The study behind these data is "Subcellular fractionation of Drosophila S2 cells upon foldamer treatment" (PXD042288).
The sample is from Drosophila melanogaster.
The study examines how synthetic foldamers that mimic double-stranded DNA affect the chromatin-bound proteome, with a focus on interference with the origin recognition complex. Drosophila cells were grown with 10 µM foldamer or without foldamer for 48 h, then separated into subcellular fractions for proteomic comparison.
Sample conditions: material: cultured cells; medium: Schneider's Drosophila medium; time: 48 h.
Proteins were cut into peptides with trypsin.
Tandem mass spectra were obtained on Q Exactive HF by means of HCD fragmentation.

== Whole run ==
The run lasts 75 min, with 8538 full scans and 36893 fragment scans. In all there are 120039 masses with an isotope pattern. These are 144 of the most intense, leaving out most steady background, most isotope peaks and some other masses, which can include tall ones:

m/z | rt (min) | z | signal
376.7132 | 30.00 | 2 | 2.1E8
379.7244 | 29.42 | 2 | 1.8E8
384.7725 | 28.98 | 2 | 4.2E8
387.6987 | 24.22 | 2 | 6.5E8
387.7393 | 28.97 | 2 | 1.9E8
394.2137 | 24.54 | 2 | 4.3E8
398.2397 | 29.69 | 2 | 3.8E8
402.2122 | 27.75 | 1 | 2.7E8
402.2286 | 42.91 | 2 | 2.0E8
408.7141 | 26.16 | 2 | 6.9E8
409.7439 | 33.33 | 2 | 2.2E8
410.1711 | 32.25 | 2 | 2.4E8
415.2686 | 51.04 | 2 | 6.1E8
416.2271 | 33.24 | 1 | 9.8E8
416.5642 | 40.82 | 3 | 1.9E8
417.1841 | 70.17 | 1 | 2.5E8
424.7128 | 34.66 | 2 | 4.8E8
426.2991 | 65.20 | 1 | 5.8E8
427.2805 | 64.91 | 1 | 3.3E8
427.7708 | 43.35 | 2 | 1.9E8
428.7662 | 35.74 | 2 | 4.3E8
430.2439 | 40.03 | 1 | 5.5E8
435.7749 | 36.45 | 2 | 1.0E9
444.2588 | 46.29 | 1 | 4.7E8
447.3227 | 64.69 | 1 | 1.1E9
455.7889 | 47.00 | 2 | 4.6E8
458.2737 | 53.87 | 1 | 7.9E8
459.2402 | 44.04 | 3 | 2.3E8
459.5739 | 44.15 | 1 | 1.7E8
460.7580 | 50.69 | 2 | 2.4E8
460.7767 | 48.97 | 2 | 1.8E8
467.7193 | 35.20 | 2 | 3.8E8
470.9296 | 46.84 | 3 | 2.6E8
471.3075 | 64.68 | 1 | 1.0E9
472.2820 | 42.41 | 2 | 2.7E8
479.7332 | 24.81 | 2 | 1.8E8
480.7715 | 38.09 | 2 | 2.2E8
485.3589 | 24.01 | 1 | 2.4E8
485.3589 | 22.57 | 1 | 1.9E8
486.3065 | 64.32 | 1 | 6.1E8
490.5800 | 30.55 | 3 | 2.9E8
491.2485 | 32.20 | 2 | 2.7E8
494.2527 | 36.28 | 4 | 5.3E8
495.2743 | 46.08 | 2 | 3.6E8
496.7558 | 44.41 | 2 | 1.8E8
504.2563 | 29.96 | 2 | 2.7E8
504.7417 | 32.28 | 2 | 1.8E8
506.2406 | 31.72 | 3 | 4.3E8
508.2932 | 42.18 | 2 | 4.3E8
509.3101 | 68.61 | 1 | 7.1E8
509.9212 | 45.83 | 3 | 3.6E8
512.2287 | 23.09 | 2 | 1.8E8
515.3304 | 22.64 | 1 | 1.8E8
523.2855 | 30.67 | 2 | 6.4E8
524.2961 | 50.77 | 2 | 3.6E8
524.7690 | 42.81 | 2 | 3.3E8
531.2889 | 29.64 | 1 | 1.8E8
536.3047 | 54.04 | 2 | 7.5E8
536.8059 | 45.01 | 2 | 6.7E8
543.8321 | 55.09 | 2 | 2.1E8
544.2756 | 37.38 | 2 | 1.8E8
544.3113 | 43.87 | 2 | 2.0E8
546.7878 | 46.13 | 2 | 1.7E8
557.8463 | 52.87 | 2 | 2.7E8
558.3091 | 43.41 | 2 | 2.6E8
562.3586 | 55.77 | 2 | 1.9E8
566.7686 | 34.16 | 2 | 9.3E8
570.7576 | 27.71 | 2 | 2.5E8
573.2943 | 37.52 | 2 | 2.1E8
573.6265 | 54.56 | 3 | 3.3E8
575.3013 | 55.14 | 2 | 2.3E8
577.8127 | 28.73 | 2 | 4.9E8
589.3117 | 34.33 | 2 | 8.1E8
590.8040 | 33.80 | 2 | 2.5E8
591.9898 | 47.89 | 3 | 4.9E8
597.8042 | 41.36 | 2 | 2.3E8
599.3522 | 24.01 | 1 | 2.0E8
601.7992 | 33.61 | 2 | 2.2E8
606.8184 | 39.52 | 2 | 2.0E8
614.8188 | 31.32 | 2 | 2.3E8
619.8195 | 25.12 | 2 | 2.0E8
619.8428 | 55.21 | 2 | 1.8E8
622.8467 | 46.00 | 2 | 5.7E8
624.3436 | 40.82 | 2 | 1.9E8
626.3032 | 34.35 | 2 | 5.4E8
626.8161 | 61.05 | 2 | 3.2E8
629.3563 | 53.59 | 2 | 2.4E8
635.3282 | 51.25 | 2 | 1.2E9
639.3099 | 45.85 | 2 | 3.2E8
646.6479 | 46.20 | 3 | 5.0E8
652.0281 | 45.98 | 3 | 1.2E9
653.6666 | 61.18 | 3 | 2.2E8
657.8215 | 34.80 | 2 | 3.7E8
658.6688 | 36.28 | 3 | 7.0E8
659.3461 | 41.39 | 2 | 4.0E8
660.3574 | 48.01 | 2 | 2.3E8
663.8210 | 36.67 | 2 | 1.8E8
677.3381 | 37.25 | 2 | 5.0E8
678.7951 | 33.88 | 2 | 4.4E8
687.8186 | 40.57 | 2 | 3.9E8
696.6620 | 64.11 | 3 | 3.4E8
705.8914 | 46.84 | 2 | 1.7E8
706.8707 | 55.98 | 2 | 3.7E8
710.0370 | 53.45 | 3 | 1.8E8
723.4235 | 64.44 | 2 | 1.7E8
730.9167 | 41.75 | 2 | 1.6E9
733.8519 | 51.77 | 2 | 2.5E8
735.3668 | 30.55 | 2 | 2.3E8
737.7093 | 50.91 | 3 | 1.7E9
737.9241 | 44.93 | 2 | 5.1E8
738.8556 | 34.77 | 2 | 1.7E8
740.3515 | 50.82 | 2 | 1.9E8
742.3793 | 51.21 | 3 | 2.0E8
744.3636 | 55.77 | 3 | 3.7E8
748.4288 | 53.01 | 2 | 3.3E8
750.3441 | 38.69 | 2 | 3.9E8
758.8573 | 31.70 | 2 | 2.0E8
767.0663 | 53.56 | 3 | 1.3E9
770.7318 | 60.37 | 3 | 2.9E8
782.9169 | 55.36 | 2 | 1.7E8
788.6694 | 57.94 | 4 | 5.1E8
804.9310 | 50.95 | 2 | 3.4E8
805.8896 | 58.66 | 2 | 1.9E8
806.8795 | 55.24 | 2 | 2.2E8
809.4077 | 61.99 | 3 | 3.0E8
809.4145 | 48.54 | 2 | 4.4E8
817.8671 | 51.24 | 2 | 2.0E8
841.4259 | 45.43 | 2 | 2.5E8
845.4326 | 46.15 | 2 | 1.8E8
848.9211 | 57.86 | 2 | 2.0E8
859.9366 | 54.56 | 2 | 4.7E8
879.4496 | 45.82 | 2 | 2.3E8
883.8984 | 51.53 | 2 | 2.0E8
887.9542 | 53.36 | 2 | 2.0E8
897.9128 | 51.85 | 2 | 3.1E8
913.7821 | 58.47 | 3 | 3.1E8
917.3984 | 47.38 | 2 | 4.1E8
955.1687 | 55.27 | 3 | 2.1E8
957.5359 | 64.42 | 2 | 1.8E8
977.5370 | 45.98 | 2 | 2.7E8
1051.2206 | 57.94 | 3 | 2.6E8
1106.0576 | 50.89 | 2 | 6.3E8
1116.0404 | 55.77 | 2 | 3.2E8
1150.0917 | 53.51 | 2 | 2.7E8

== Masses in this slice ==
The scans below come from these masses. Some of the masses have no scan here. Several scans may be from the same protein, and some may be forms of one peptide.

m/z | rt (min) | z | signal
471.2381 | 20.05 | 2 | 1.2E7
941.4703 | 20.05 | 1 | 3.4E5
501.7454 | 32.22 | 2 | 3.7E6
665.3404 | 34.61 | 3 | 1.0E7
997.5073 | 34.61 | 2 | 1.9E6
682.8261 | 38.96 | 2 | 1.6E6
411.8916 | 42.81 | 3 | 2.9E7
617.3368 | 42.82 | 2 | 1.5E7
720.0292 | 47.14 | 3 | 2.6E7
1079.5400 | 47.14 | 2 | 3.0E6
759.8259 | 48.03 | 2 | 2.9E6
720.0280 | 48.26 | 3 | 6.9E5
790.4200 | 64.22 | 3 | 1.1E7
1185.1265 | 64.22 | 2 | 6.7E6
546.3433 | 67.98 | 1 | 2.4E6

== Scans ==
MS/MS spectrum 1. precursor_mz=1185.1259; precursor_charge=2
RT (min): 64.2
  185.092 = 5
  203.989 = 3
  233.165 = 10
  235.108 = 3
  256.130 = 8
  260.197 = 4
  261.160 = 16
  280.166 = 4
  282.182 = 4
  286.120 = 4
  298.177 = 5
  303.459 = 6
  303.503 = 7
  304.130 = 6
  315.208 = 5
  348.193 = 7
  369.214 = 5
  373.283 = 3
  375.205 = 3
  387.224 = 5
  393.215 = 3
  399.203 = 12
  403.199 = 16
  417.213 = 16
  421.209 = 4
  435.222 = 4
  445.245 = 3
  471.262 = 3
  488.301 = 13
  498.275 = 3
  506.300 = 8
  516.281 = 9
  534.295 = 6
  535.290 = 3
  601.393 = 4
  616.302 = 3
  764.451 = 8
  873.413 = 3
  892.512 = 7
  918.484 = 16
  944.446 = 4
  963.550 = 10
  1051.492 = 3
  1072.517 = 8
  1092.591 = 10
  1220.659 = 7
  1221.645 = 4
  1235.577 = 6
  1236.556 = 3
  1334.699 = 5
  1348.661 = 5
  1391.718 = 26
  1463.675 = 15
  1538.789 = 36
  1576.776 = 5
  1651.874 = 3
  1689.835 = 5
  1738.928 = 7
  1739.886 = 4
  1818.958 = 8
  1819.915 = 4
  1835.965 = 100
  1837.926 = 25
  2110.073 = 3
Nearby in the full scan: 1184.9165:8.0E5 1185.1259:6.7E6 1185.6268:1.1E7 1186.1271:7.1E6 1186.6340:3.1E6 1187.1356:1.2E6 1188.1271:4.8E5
Call: IFSSVPSIFGNQEAQYIDLIK [0.99]
From: FI07923p (Karybeta3, Q9VN44)
Assigned peaks: 1835.965 -> y16 | 1538.789 -> y13 | 1391.718 -> y12 | 417.213 -> b4-18 | 261.160 -> b2 | 918.484 -> y16(2+) | 488.301 -> y4 | 233.165 -> a2 | 1092.591 -> y9 | 963.550 -> y8 | 516.281 -> b5-18 | 506.300 -> a5 | 1818.958 -> y16-17 | 764.451 -> y6 | 1738.928 -> y15 | 1220.659 -> y10 | 348.193 -> b3 | 892.512 -> y7 | 534.295 -> b5 | 1334.699 -> y11 | 298.177 -> int(PSI) | 185.092 -> int(PS) | 280.166 -> int(PSI-18) | 260.197 -> y2 | 435.222 -> b4 | 601.393 -> y5 | 421.209 -> int(FSSV) | 1651.874 -> y14 | 235.108 -> int(FS) | 373.283 -> y3 | 445.245 -> int(PSIF) | 2110.073 -> b19

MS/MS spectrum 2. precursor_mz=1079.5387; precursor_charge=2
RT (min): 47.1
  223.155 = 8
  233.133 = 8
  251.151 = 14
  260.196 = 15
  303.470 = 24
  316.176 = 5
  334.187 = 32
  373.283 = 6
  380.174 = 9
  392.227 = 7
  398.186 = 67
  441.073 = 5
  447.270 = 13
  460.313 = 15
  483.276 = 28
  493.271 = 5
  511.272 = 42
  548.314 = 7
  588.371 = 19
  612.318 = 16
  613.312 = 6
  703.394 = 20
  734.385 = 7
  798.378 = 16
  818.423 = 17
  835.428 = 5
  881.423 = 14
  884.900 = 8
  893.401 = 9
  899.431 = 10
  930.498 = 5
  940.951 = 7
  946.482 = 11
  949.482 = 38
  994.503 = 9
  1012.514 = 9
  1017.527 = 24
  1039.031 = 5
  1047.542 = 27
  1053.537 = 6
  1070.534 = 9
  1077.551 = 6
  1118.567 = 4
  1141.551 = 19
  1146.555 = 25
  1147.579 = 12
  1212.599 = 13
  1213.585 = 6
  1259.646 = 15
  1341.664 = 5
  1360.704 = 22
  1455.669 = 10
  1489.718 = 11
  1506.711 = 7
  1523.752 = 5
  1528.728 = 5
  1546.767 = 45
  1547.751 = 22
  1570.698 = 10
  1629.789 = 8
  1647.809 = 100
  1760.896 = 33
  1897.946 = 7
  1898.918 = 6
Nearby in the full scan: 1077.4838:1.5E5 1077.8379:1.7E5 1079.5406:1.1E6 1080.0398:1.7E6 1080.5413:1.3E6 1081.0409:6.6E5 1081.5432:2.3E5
Call: M[Oxidation]IHITGETIEAQDDQSLLK [0.99]
From: FI07923p (Karybeta3, Q9VN44)
Assigned peaks: 1647.809 -> y15 | 398.186 -> b3 | 1546.767 -> y14 | 511.272 -> b4 | 949.482 -> y17(2+) | 1760.896 -> y16 | 334.187 -> b3-64 | 483.276 -> a4 | 1047.542 -> p-64(2+) | 1146.555 -> y10 | 1017.527 -> y9 | 1360.704 -> y12 | 703.394 -> y6 | 588.371 -> y5 | 1141.551 -> b10 | 818.423 -> y7 | 612.318 -> b5 | 798.378 -> b7 | 1259.646 -> y11 | 460.313 -> y4 | 260.196 -> y2 | 251.151 -> int(IH) | 881.423 -> b8-18 | 1212.599 -> b11 | 447.270 -> b4-64 | 1489.718 -> y13 | 946.482 -> y8 | 899.431 -> b8 | 1455.669 -> b13 | 1570.698 -> b14 | 1012.514 -> b9 | 380.174 -> b3-18 | 893.401 -> b16(2+) | 994.503 -> b9-18 | 1070.534 -> p-18(2+) | 233.133 -> a2 | 1629.789 -> y15-18 | 223.155 -> int(IH-28) | 884.900 -> b16-17(2+) | 940.951 -> b17-18(2+) | 734.385 -> b7-64 | 1897.946 -> y17 | 1506.711 -> b14-64 | 1077.551 -> b10-64 | 373.283 -> y3 | 1528.728 -> y14-18 | 835.428 -> b8-64

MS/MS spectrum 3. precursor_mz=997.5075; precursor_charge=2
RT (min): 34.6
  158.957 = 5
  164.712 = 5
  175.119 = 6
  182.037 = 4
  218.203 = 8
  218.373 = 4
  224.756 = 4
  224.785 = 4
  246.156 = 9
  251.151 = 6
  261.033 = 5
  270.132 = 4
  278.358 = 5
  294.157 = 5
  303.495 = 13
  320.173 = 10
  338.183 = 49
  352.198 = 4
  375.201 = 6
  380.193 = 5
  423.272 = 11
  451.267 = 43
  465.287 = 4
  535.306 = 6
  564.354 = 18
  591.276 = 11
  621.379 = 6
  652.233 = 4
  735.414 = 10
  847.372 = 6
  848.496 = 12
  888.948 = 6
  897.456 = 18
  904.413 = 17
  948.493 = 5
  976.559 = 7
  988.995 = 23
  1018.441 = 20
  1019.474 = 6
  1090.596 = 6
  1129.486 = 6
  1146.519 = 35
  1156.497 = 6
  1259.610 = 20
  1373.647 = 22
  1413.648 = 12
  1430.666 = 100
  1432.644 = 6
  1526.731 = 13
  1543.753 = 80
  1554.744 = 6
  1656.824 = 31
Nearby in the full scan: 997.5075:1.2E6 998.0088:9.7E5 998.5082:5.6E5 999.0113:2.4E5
Call: VTHLLGNIQNGQQSEEAR [0.99]
From: FI07923p (Karybeta3, Q9VN44)
Assigned peaks: 1430.666 -> y13 | 1543.753 -> y14 | 338.183 -> b3 | 451.267 -> b4 | 1146.519 -> y10 | 1656.824 -> y15 | 988.995 -> p-17(2+) | 1373.647 -> y12 | 1018.441 -> y9 | 1259.610 -> y11 | 564.354 -> b5 | 897.456 -> y16(2+) | 904.413 -> y8 | 1526.731 -> y14-17 | 1413.648 -> y13-17 | 848.496 -> b8 | 423.272 -> a4 | 591.276 -> y5 | 735.414 -> b7 | 320.173 -> b3-18 | 246.156 -> y2 | 976.559 -> b9 | 1129.486 -> y10-17 | 1090.596 -> b10 | 175.119 -> y1 | 621.379 -> b6 | 251.151 -> int(HL) | 375.201 -> y3 | 888.948 -> y16-17(2+) | 352.198 -> int(THL)

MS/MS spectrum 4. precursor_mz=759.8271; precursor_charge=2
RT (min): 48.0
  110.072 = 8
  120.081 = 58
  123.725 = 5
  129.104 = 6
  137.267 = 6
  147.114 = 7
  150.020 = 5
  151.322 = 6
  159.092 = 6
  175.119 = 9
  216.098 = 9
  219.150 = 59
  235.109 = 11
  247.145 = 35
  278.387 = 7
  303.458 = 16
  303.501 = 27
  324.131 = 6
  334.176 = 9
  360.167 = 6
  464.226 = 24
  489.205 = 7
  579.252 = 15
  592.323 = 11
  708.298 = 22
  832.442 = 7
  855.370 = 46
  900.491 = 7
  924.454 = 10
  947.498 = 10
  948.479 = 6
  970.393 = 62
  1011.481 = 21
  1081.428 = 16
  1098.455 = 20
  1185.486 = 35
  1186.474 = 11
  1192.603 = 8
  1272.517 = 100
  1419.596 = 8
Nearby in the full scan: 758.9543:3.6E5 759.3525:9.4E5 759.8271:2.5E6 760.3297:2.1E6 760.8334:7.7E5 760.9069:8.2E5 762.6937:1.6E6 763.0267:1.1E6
Call: VFSSQDFEDSW[Oxidation]R [0.75]
From: FI07923p (Karybeta3, Q9VN44), if the peptide is right
Assigned peaks: 1272.517 -> y10 | 970.393 -> y7 | 219.150 -> a2 | 120.081 -> immonium F | 855.370 -> y6 | 247.145 -> b2 | 1185.486 -> y9 | 464.226 -> y3 | 708.298 -> y5 | 1098.455 -> y8 | 1081.428 -> y8-17 | 579.252 -> y4 | 235.109 -> int(FS) | 175.119 -> y1 | 334.176 -> b3 | 216.098 -> int(SQ) | 1419.596 -> y11 | 360.167 -> y2-17 | 159.092 -> immonium W

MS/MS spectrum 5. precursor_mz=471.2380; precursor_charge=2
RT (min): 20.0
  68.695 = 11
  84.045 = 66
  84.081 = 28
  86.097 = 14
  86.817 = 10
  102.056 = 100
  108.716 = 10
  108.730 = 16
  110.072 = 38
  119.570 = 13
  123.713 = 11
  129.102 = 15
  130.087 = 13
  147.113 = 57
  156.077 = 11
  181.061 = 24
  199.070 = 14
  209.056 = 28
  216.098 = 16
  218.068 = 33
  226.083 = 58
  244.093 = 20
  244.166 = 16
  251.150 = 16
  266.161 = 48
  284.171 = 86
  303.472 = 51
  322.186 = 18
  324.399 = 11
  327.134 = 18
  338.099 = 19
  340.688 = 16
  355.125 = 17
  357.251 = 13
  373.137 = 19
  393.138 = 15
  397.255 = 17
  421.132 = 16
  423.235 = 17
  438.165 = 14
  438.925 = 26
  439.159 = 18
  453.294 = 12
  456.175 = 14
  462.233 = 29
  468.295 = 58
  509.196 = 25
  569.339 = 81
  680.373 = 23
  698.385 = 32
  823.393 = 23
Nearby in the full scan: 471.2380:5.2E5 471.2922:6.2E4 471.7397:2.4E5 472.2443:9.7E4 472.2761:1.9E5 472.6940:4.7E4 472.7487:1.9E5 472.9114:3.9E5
Call: ENETAIHK [0.99]
From: FI07923p (Karybeta3, Q9VN44)
Assigned peaks: 102.056 -> a1 | 284.171 -> y2 | 569.339 -> y5 | 84.045 -> immonium E-18 | 468.295 -> y4 | 226.083 -> b2-18 | 147.113 -> y1 | 266.161 -> y2-18 | 110.072 -> immonium H | 698.385 -> y6 | 462.233 -> p-18(2+) | 84.081 -> immonium K-17 | 680.373 -> y6-18 | 244.093 -> b2 | 373.137 -> b3 | 322.186 -> int(AIH) | 423.235 -> int(TAIH) | 397.255 -> y3 | 355.125 -> b3-18 | 251.150 -> int(IH) | 216.098 -> a2 | 340.688 -> y6-18(2+) | 129.102 -> y1-18 | 456.175 -> b4-18 | 86.097 -> immonium L/I | 130.087 -> y1-17

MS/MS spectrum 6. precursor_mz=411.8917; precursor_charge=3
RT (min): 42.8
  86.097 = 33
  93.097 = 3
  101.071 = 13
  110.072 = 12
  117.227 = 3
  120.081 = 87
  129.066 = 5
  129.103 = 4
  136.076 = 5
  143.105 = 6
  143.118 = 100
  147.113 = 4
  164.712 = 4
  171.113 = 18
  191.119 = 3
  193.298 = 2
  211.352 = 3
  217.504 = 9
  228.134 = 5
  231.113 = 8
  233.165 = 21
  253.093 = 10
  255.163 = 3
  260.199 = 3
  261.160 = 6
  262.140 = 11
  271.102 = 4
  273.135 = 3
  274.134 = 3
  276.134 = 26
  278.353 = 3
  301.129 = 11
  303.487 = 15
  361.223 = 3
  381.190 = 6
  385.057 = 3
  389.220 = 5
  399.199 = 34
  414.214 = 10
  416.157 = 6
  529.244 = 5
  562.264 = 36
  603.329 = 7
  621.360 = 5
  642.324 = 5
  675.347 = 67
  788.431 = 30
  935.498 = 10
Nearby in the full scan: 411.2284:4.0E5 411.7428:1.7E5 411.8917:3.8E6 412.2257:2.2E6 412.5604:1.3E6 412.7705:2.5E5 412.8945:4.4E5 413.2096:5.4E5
Call: AVGAFILYHDK [0.99]
From: FI07923p (Karybeta3, Q9VN44)
Assigned peaks: 143.118 -> a2 | 120.081 -> immonium F | 675.347 -> y5 | 562.264 -> y4 | 399.199 -> y3 | 86.097 -> immonium L/I | 788.431 -> y6 | 276.134 -> int(GAF) | 233.165 -> int(FI-28) | 171.113 -> b2 | 101.071 -> int(GA-28) | 110.072 -> immonium H | 301.129 -> int(YH) | 262.140 -> y2 | 414.214 -> int(LYH) | 935.498 -> y7 | 253.093 -> int(HD) | 261.160 -> int(FI) | 416.157 -> int(YHD) | 381.190 -> y3-18 | 136.076 -> immonium Y | 389.220 -> int(GAFI) | 529.244 -> int(LYHD) | 129.066 -> int(GA) | 228.134 -> b3 | 147.113 -> y1 | 129.103 -> y1-18 | 273.135 -> int(YH-28)

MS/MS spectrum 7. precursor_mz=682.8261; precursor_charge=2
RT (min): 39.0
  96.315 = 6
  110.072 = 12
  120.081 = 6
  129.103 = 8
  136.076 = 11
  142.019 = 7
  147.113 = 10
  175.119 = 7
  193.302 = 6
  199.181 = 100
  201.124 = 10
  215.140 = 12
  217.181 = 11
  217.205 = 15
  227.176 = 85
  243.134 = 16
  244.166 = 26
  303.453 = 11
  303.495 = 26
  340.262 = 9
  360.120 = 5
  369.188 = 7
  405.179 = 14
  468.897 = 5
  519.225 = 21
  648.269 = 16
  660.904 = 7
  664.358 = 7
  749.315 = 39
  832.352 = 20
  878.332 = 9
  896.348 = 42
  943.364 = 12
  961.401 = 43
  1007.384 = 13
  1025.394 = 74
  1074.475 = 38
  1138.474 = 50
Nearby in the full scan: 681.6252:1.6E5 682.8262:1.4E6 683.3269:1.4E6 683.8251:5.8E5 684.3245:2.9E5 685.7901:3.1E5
Call: LLIEM[+15.9949]TENC[+58.0055]PK [0.90]
From: FI07923p (Karybeta3, Q9VN44)
Assigned peaks: 199.181 -> a2 | 227.176 -> b2 | 1025.394 -> y8 | 1138.474 -> y9 | 961.401 -> y8-64 | 896.348 -> y7 | 749.315 -> y6 | 1074.475 -> y9-64 | 244.166 -> y2 | 519.225 -> y4 | 832.352 -> y7-64 | 648.269 -> y5 | 243.134 -> int(IE) | 405.179 -> y3 | 1007.384 -> y8-18 | 215.140 -> int(IE-28) | 147.113 -> y1 | 878.332 -> y7-18 | 340.262 -> b3 | 129.103 -> y1-18

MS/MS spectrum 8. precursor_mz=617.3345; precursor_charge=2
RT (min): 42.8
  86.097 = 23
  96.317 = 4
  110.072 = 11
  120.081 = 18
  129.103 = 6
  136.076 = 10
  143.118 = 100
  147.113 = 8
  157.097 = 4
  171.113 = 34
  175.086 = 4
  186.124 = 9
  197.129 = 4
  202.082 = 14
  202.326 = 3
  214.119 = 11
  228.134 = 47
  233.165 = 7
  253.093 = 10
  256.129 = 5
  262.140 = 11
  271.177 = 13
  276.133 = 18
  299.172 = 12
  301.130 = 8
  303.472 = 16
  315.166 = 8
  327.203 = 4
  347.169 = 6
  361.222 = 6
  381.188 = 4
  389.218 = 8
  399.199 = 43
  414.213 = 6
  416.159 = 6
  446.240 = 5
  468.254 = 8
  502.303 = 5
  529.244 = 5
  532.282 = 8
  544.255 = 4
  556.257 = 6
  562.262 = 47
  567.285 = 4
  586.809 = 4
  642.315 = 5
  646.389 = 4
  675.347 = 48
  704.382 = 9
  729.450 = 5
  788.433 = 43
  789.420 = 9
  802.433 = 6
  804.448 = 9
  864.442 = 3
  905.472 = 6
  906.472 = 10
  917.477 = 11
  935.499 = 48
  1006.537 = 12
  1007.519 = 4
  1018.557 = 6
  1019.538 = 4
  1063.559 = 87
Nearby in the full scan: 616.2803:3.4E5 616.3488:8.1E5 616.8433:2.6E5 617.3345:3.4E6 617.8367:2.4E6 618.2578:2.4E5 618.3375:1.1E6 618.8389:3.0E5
Same neutral mass as scan 6, at another charge and at about the same time. Shared peaks include that scan's b3, y1, y2, y3, y4, y5, y6 and y7.
Call: AVGAFILYHDK [0.99]
From: FI07923p (Karybeta3, Q9VN44)
Assigned peaks: 143.118 -> a2 | 1063.559 -> y9 | 935.499 -> y7 | 675.347 -> y5 | 228.134 -> b3 | 562.262 -> y4 | 788.433 -> y6 | 399.199 -> y3 | 171.113 -> b2 | 86.097 -> immonium L/I | 120.081 -> immonium F | 276.133 -> int(GAF) | 271.177 -> a4 | 299.172 -> b4 | 1006.537 -> y8 | 110.072 -> immonium H | 262.140 -> y2 | 253.093 -> int(HD) | 136.076 -> immonium Y | 468.254 -> y7(2+) | 301.130 -> int(YH) | 389.218 -> int(GAFI) | 147.113 -> y1 | 532.282 -> y9(2+) | 414.213 -> int(LYH) | 129.103 -> y1-18 | 416.159 -> int(YHD) | 529.244 -> int(LYHD) | 446.240 -> b5 | 381.188 -> y3-18 | 544.255 -> y4-18 | 157.097 -> int(VG)

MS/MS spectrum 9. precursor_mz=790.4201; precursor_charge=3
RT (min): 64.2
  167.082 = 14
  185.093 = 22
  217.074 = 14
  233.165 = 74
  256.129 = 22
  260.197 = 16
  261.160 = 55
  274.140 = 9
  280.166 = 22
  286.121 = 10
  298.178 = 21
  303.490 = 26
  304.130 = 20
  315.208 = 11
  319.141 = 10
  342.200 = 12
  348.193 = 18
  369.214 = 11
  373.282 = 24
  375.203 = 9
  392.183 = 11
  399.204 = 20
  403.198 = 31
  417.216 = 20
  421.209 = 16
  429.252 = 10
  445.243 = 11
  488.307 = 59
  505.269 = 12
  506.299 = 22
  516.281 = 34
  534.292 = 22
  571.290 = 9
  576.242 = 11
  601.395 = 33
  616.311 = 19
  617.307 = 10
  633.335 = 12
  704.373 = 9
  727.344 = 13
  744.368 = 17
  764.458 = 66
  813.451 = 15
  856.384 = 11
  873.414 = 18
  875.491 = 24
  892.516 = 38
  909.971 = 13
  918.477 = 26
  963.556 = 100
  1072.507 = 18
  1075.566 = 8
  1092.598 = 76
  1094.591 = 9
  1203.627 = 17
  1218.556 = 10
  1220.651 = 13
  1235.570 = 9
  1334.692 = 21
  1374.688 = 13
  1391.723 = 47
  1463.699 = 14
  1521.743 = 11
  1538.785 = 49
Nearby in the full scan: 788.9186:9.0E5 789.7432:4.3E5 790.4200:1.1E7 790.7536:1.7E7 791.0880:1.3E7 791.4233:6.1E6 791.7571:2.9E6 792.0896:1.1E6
The same neutral mass as scan 1, in a different charge state and at about the same time. The peaks in common include scan 1's y7, y8, y9, y10, y11, y12, y13 and y16(2+).
Call: IFSSVPSIFGNQEAQYIDLIK [0.99]
From: FI07923p (Karybeta3, Q9VN44)
Assigned peaks: 963.556 -> y8 | 1092.598 -> y9 | 233.165 -> a2 | 764.458 -> y6 | 488.307 -> y4 | 261.160 -> b2 | 1538.785 -> y13 | 1391.723 -> y12 | 892.516 -> y7 | 516.281 -> b5-18 | 601.395 -> y5 | 918.477 -> y16(2+) | 875.491 -> y7-17 | 373.282 -> y3 | 534.292 -> b5 | 280.166 -> int(PSI-18) | 185.093 -> int(PS) | 506.299 -> a5 | 256.129 -> int(SSV-18) | 298.178 -> int(PSI) | 1334.692 -> y11 | 417.216 -> b4-18 | 616.311 -> int(PSIFGN) | 348.193 -> b3 | 1203.627 -> y10-17 | 260.197 -> y2 | 421.209 -> int(FSSV) | 813.451 -> b8-18 | 167.082 -> int(PS-18) | 1374.688 -> y12-17 | 909.971 -> y16-17(2+) | 1220.651 -> y10 | 505.269 -> int(YIDL) | 445.243 -> int(PSIF) | 392.183 -> int(YID) | 1521.743 -> y13-17 | 319.141 -> int(FGN) | 274.140 -> int(SSV) | 1075.566 -> y9-17

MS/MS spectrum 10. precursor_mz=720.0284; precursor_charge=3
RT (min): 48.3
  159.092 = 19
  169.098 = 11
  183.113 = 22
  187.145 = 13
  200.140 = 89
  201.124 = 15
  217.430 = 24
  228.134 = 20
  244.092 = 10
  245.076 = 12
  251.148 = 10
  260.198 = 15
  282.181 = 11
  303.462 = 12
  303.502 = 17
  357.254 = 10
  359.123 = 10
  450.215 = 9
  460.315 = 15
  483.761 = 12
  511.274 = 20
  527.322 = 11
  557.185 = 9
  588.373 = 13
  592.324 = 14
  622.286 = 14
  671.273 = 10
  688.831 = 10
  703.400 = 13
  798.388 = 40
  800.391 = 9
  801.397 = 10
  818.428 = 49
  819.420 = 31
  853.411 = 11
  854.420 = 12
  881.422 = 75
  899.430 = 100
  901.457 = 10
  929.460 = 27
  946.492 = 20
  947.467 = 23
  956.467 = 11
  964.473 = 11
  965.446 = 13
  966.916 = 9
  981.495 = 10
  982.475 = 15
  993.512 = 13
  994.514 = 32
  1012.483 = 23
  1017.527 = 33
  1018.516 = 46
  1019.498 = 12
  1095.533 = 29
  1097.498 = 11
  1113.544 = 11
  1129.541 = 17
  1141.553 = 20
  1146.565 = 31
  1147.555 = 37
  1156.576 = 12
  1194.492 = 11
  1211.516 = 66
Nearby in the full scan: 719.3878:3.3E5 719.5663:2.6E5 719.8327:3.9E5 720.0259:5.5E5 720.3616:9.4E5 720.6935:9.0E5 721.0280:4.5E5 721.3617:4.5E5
Same neutral mass as scan 2, in a different charge state. Shared peaks include scan 2's y2, y4, y5, y6, y7, y8, y9 and y10.
Call: M[Oxidation]IHITGETIEAQDDQSLLK [0.99]
From: FI07923p (Karybeta3, Q9VN44)
Assigned peaks: 899.430 -> b8 | 881.422 -> b8-18 | 818.428 -> y7 | 798.388 -> b7 | 1017.527 -> y9 | 994.514 -> b9-18 | 1146.565 -> y10 | 929.460 -> y8-17 | 183.113 -> int(SL-18) | 946.492 -> y8 | 511.274 -> b4 | 1141.553 -> b10 | 1129.541 -> y10-17 | 260.198 -> y2 | 201.124 -> int(SL) | 460.315 -> y4 | 588.373 -> y5 | 703.400 -> y6 | 187.145 -> y3(2+) | 801.397 -> y7-17 | 359.123 -> int(QDD) | 244.092 -> int(QD) | 450.215 -> b8(2+)

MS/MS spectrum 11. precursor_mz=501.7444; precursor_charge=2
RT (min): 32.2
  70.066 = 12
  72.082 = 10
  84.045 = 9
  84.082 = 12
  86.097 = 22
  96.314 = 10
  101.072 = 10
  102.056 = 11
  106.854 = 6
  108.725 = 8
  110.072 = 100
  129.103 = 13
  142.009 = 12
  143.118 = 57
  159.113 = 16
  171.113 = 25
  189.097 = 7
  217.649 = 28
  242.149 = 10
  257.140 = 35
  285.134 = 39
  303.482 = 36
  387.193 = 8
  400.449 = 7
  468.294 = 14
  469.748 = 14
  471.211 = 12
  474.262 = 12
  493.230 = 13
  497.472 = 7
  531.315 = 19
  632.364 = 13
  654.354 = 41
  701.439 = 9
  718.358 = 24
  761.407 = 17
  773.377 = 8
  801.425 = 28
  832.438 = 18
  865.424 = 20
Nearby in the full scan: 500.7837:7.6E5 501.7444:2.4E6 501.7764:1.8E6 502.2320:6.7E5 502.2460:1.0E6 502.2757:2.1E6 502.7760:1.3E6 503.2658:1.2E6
Call: HFADM[Oxidation]LPR [0.90]
From: FI07923p (Karybeta3, Q9VN44)
Assigned peaks: 110.072 -> immonium H | 654.354 -> y6-64 | 285.134 -> b2 | 257.140 -> a2 | 801.425 -> y7-64 | 718.358 -> y6 | 86.097 -> immonium L/I | 865.424 -> y7 | 469.748 -> p-64(2+) | 468.294 -> y4-64 | 493.230 -> p-17(2+) | 70.066 -> immonium P

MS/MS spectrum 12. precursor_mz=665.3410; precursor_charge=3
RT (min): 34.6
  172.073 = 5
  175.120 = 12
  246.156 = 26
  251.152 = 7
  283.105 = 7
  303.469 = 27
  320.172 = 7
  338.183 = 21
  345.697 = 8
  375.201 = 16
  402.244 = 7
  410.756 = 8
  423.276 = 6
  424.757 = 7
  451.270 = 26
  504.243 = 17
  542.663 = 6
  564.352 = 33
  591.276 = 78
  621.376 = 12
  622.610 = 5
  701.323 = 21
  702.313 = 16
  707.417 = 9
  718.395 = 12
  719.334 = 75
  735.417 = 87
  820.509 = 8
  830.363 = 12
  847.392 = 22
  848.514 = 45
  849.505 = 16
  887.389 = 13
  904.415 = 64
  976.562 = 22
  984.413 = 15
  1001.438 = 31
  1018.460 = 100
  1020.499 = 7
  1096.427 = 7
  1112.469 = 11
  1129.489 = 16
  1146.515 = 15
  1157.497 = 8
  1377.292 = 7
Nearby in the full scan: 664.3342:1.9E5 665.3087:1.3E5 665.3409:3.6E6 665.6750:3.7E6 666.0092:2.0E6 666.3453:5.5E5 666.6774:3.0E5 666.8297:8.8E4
Same neutral mass as scan 3, in a different charge state and at about the same time. The peaks in common include scan 3's b9, y1, y2, y3, y5, y8, y9 and y10.
Call: VTHLLGNIQNGQQSEEAR [0.99]
From: FI07923p (Karybeta3, Q9VN44)
Assigned peaks: 1018.460 -> y9 | 735.417 -> b7 | 591.276 -> y5 | 719.334 -> y6 | 904.415 -> y8 | 564.352 -> b5 | 1001.438 -> y9-17 | 451.270 -> b4 | 246.156 -> y2 | 847.392 -> y7 | 976.562 -> b9 | 701.323 -> y6-18 | 338.183 -> b3 | 504.243 -> y4 | 702.313 -> y6-17 | 1129.489 -> y10-17 | 375.201 -> y3 | 1146.515 -> y10 | 887.389 -> y8-17 | 621.376 -> b6 | 175.120 -> y1 | 830.363 -> y7-17 | 718.395 -> b7-17 | 251.152 -> int(HL) | 320.172 -> b3-18 | 424.757 -> b8(2+) | 423.276 -> a4 | 172.073 -> int(GN)

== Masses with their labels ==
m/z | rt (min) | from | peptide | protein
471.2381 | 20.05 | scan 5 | ENETAIHK | Karybeta3
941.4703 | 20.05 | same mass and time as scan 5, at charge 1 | ENETAIHK | Karybeta3
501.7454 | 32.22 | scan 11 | HFADM[Oxidation]LPR | Karybeta3
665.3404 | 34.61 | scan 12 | VTHLLGNIQNGQQSEEAR | Karybeta3
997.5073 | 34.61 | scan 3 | VTHLLGNIQNGQQSEEAR | Karybeta3
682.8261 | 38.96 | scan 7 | LLIEM[+15.9949]TENC[+58.0055]PK | Karybeta3
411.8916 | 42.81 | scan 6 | AVGAFILYHDK | Karybeta3
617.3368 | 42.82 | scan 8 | AVGAFILYHDK | Karybeta3
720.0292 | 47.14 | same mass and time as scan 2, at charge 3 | M[Oxidation]IHITGETIEAQDDQSLLK | Karybeta3
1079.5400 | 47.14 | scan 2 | M[Oxidation]IHITGETIEAQDDQSLLK | Karybeta3
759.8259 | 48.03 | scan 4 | VFSSQDFEDSW[Oxidation]R (uncertain) | Karybeta3, if the peptide is right
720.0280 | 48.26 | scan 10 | M[Oxidation]IHITGETIEAQDDQSLLK | Karybeta3
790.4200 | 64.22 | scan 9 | IFSSVPSIFGNQEAQYIDLIK | Karybeta3
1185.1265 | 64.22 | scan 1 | IFSSVPSIFGNQEAQYIDLIK | Karybeta3
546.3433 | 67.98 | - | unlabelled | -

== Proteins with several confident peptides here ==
- Scans 1, 2, 3, 5, 6, 7, 8, 9, 10, 11 and 12: 7 peptides of FI07923p (Karybeta3, Q9VN44). These scans cover residues 39-56, 151-171 and 193-249 of its 1105 residues. Scan 4 may belong here too.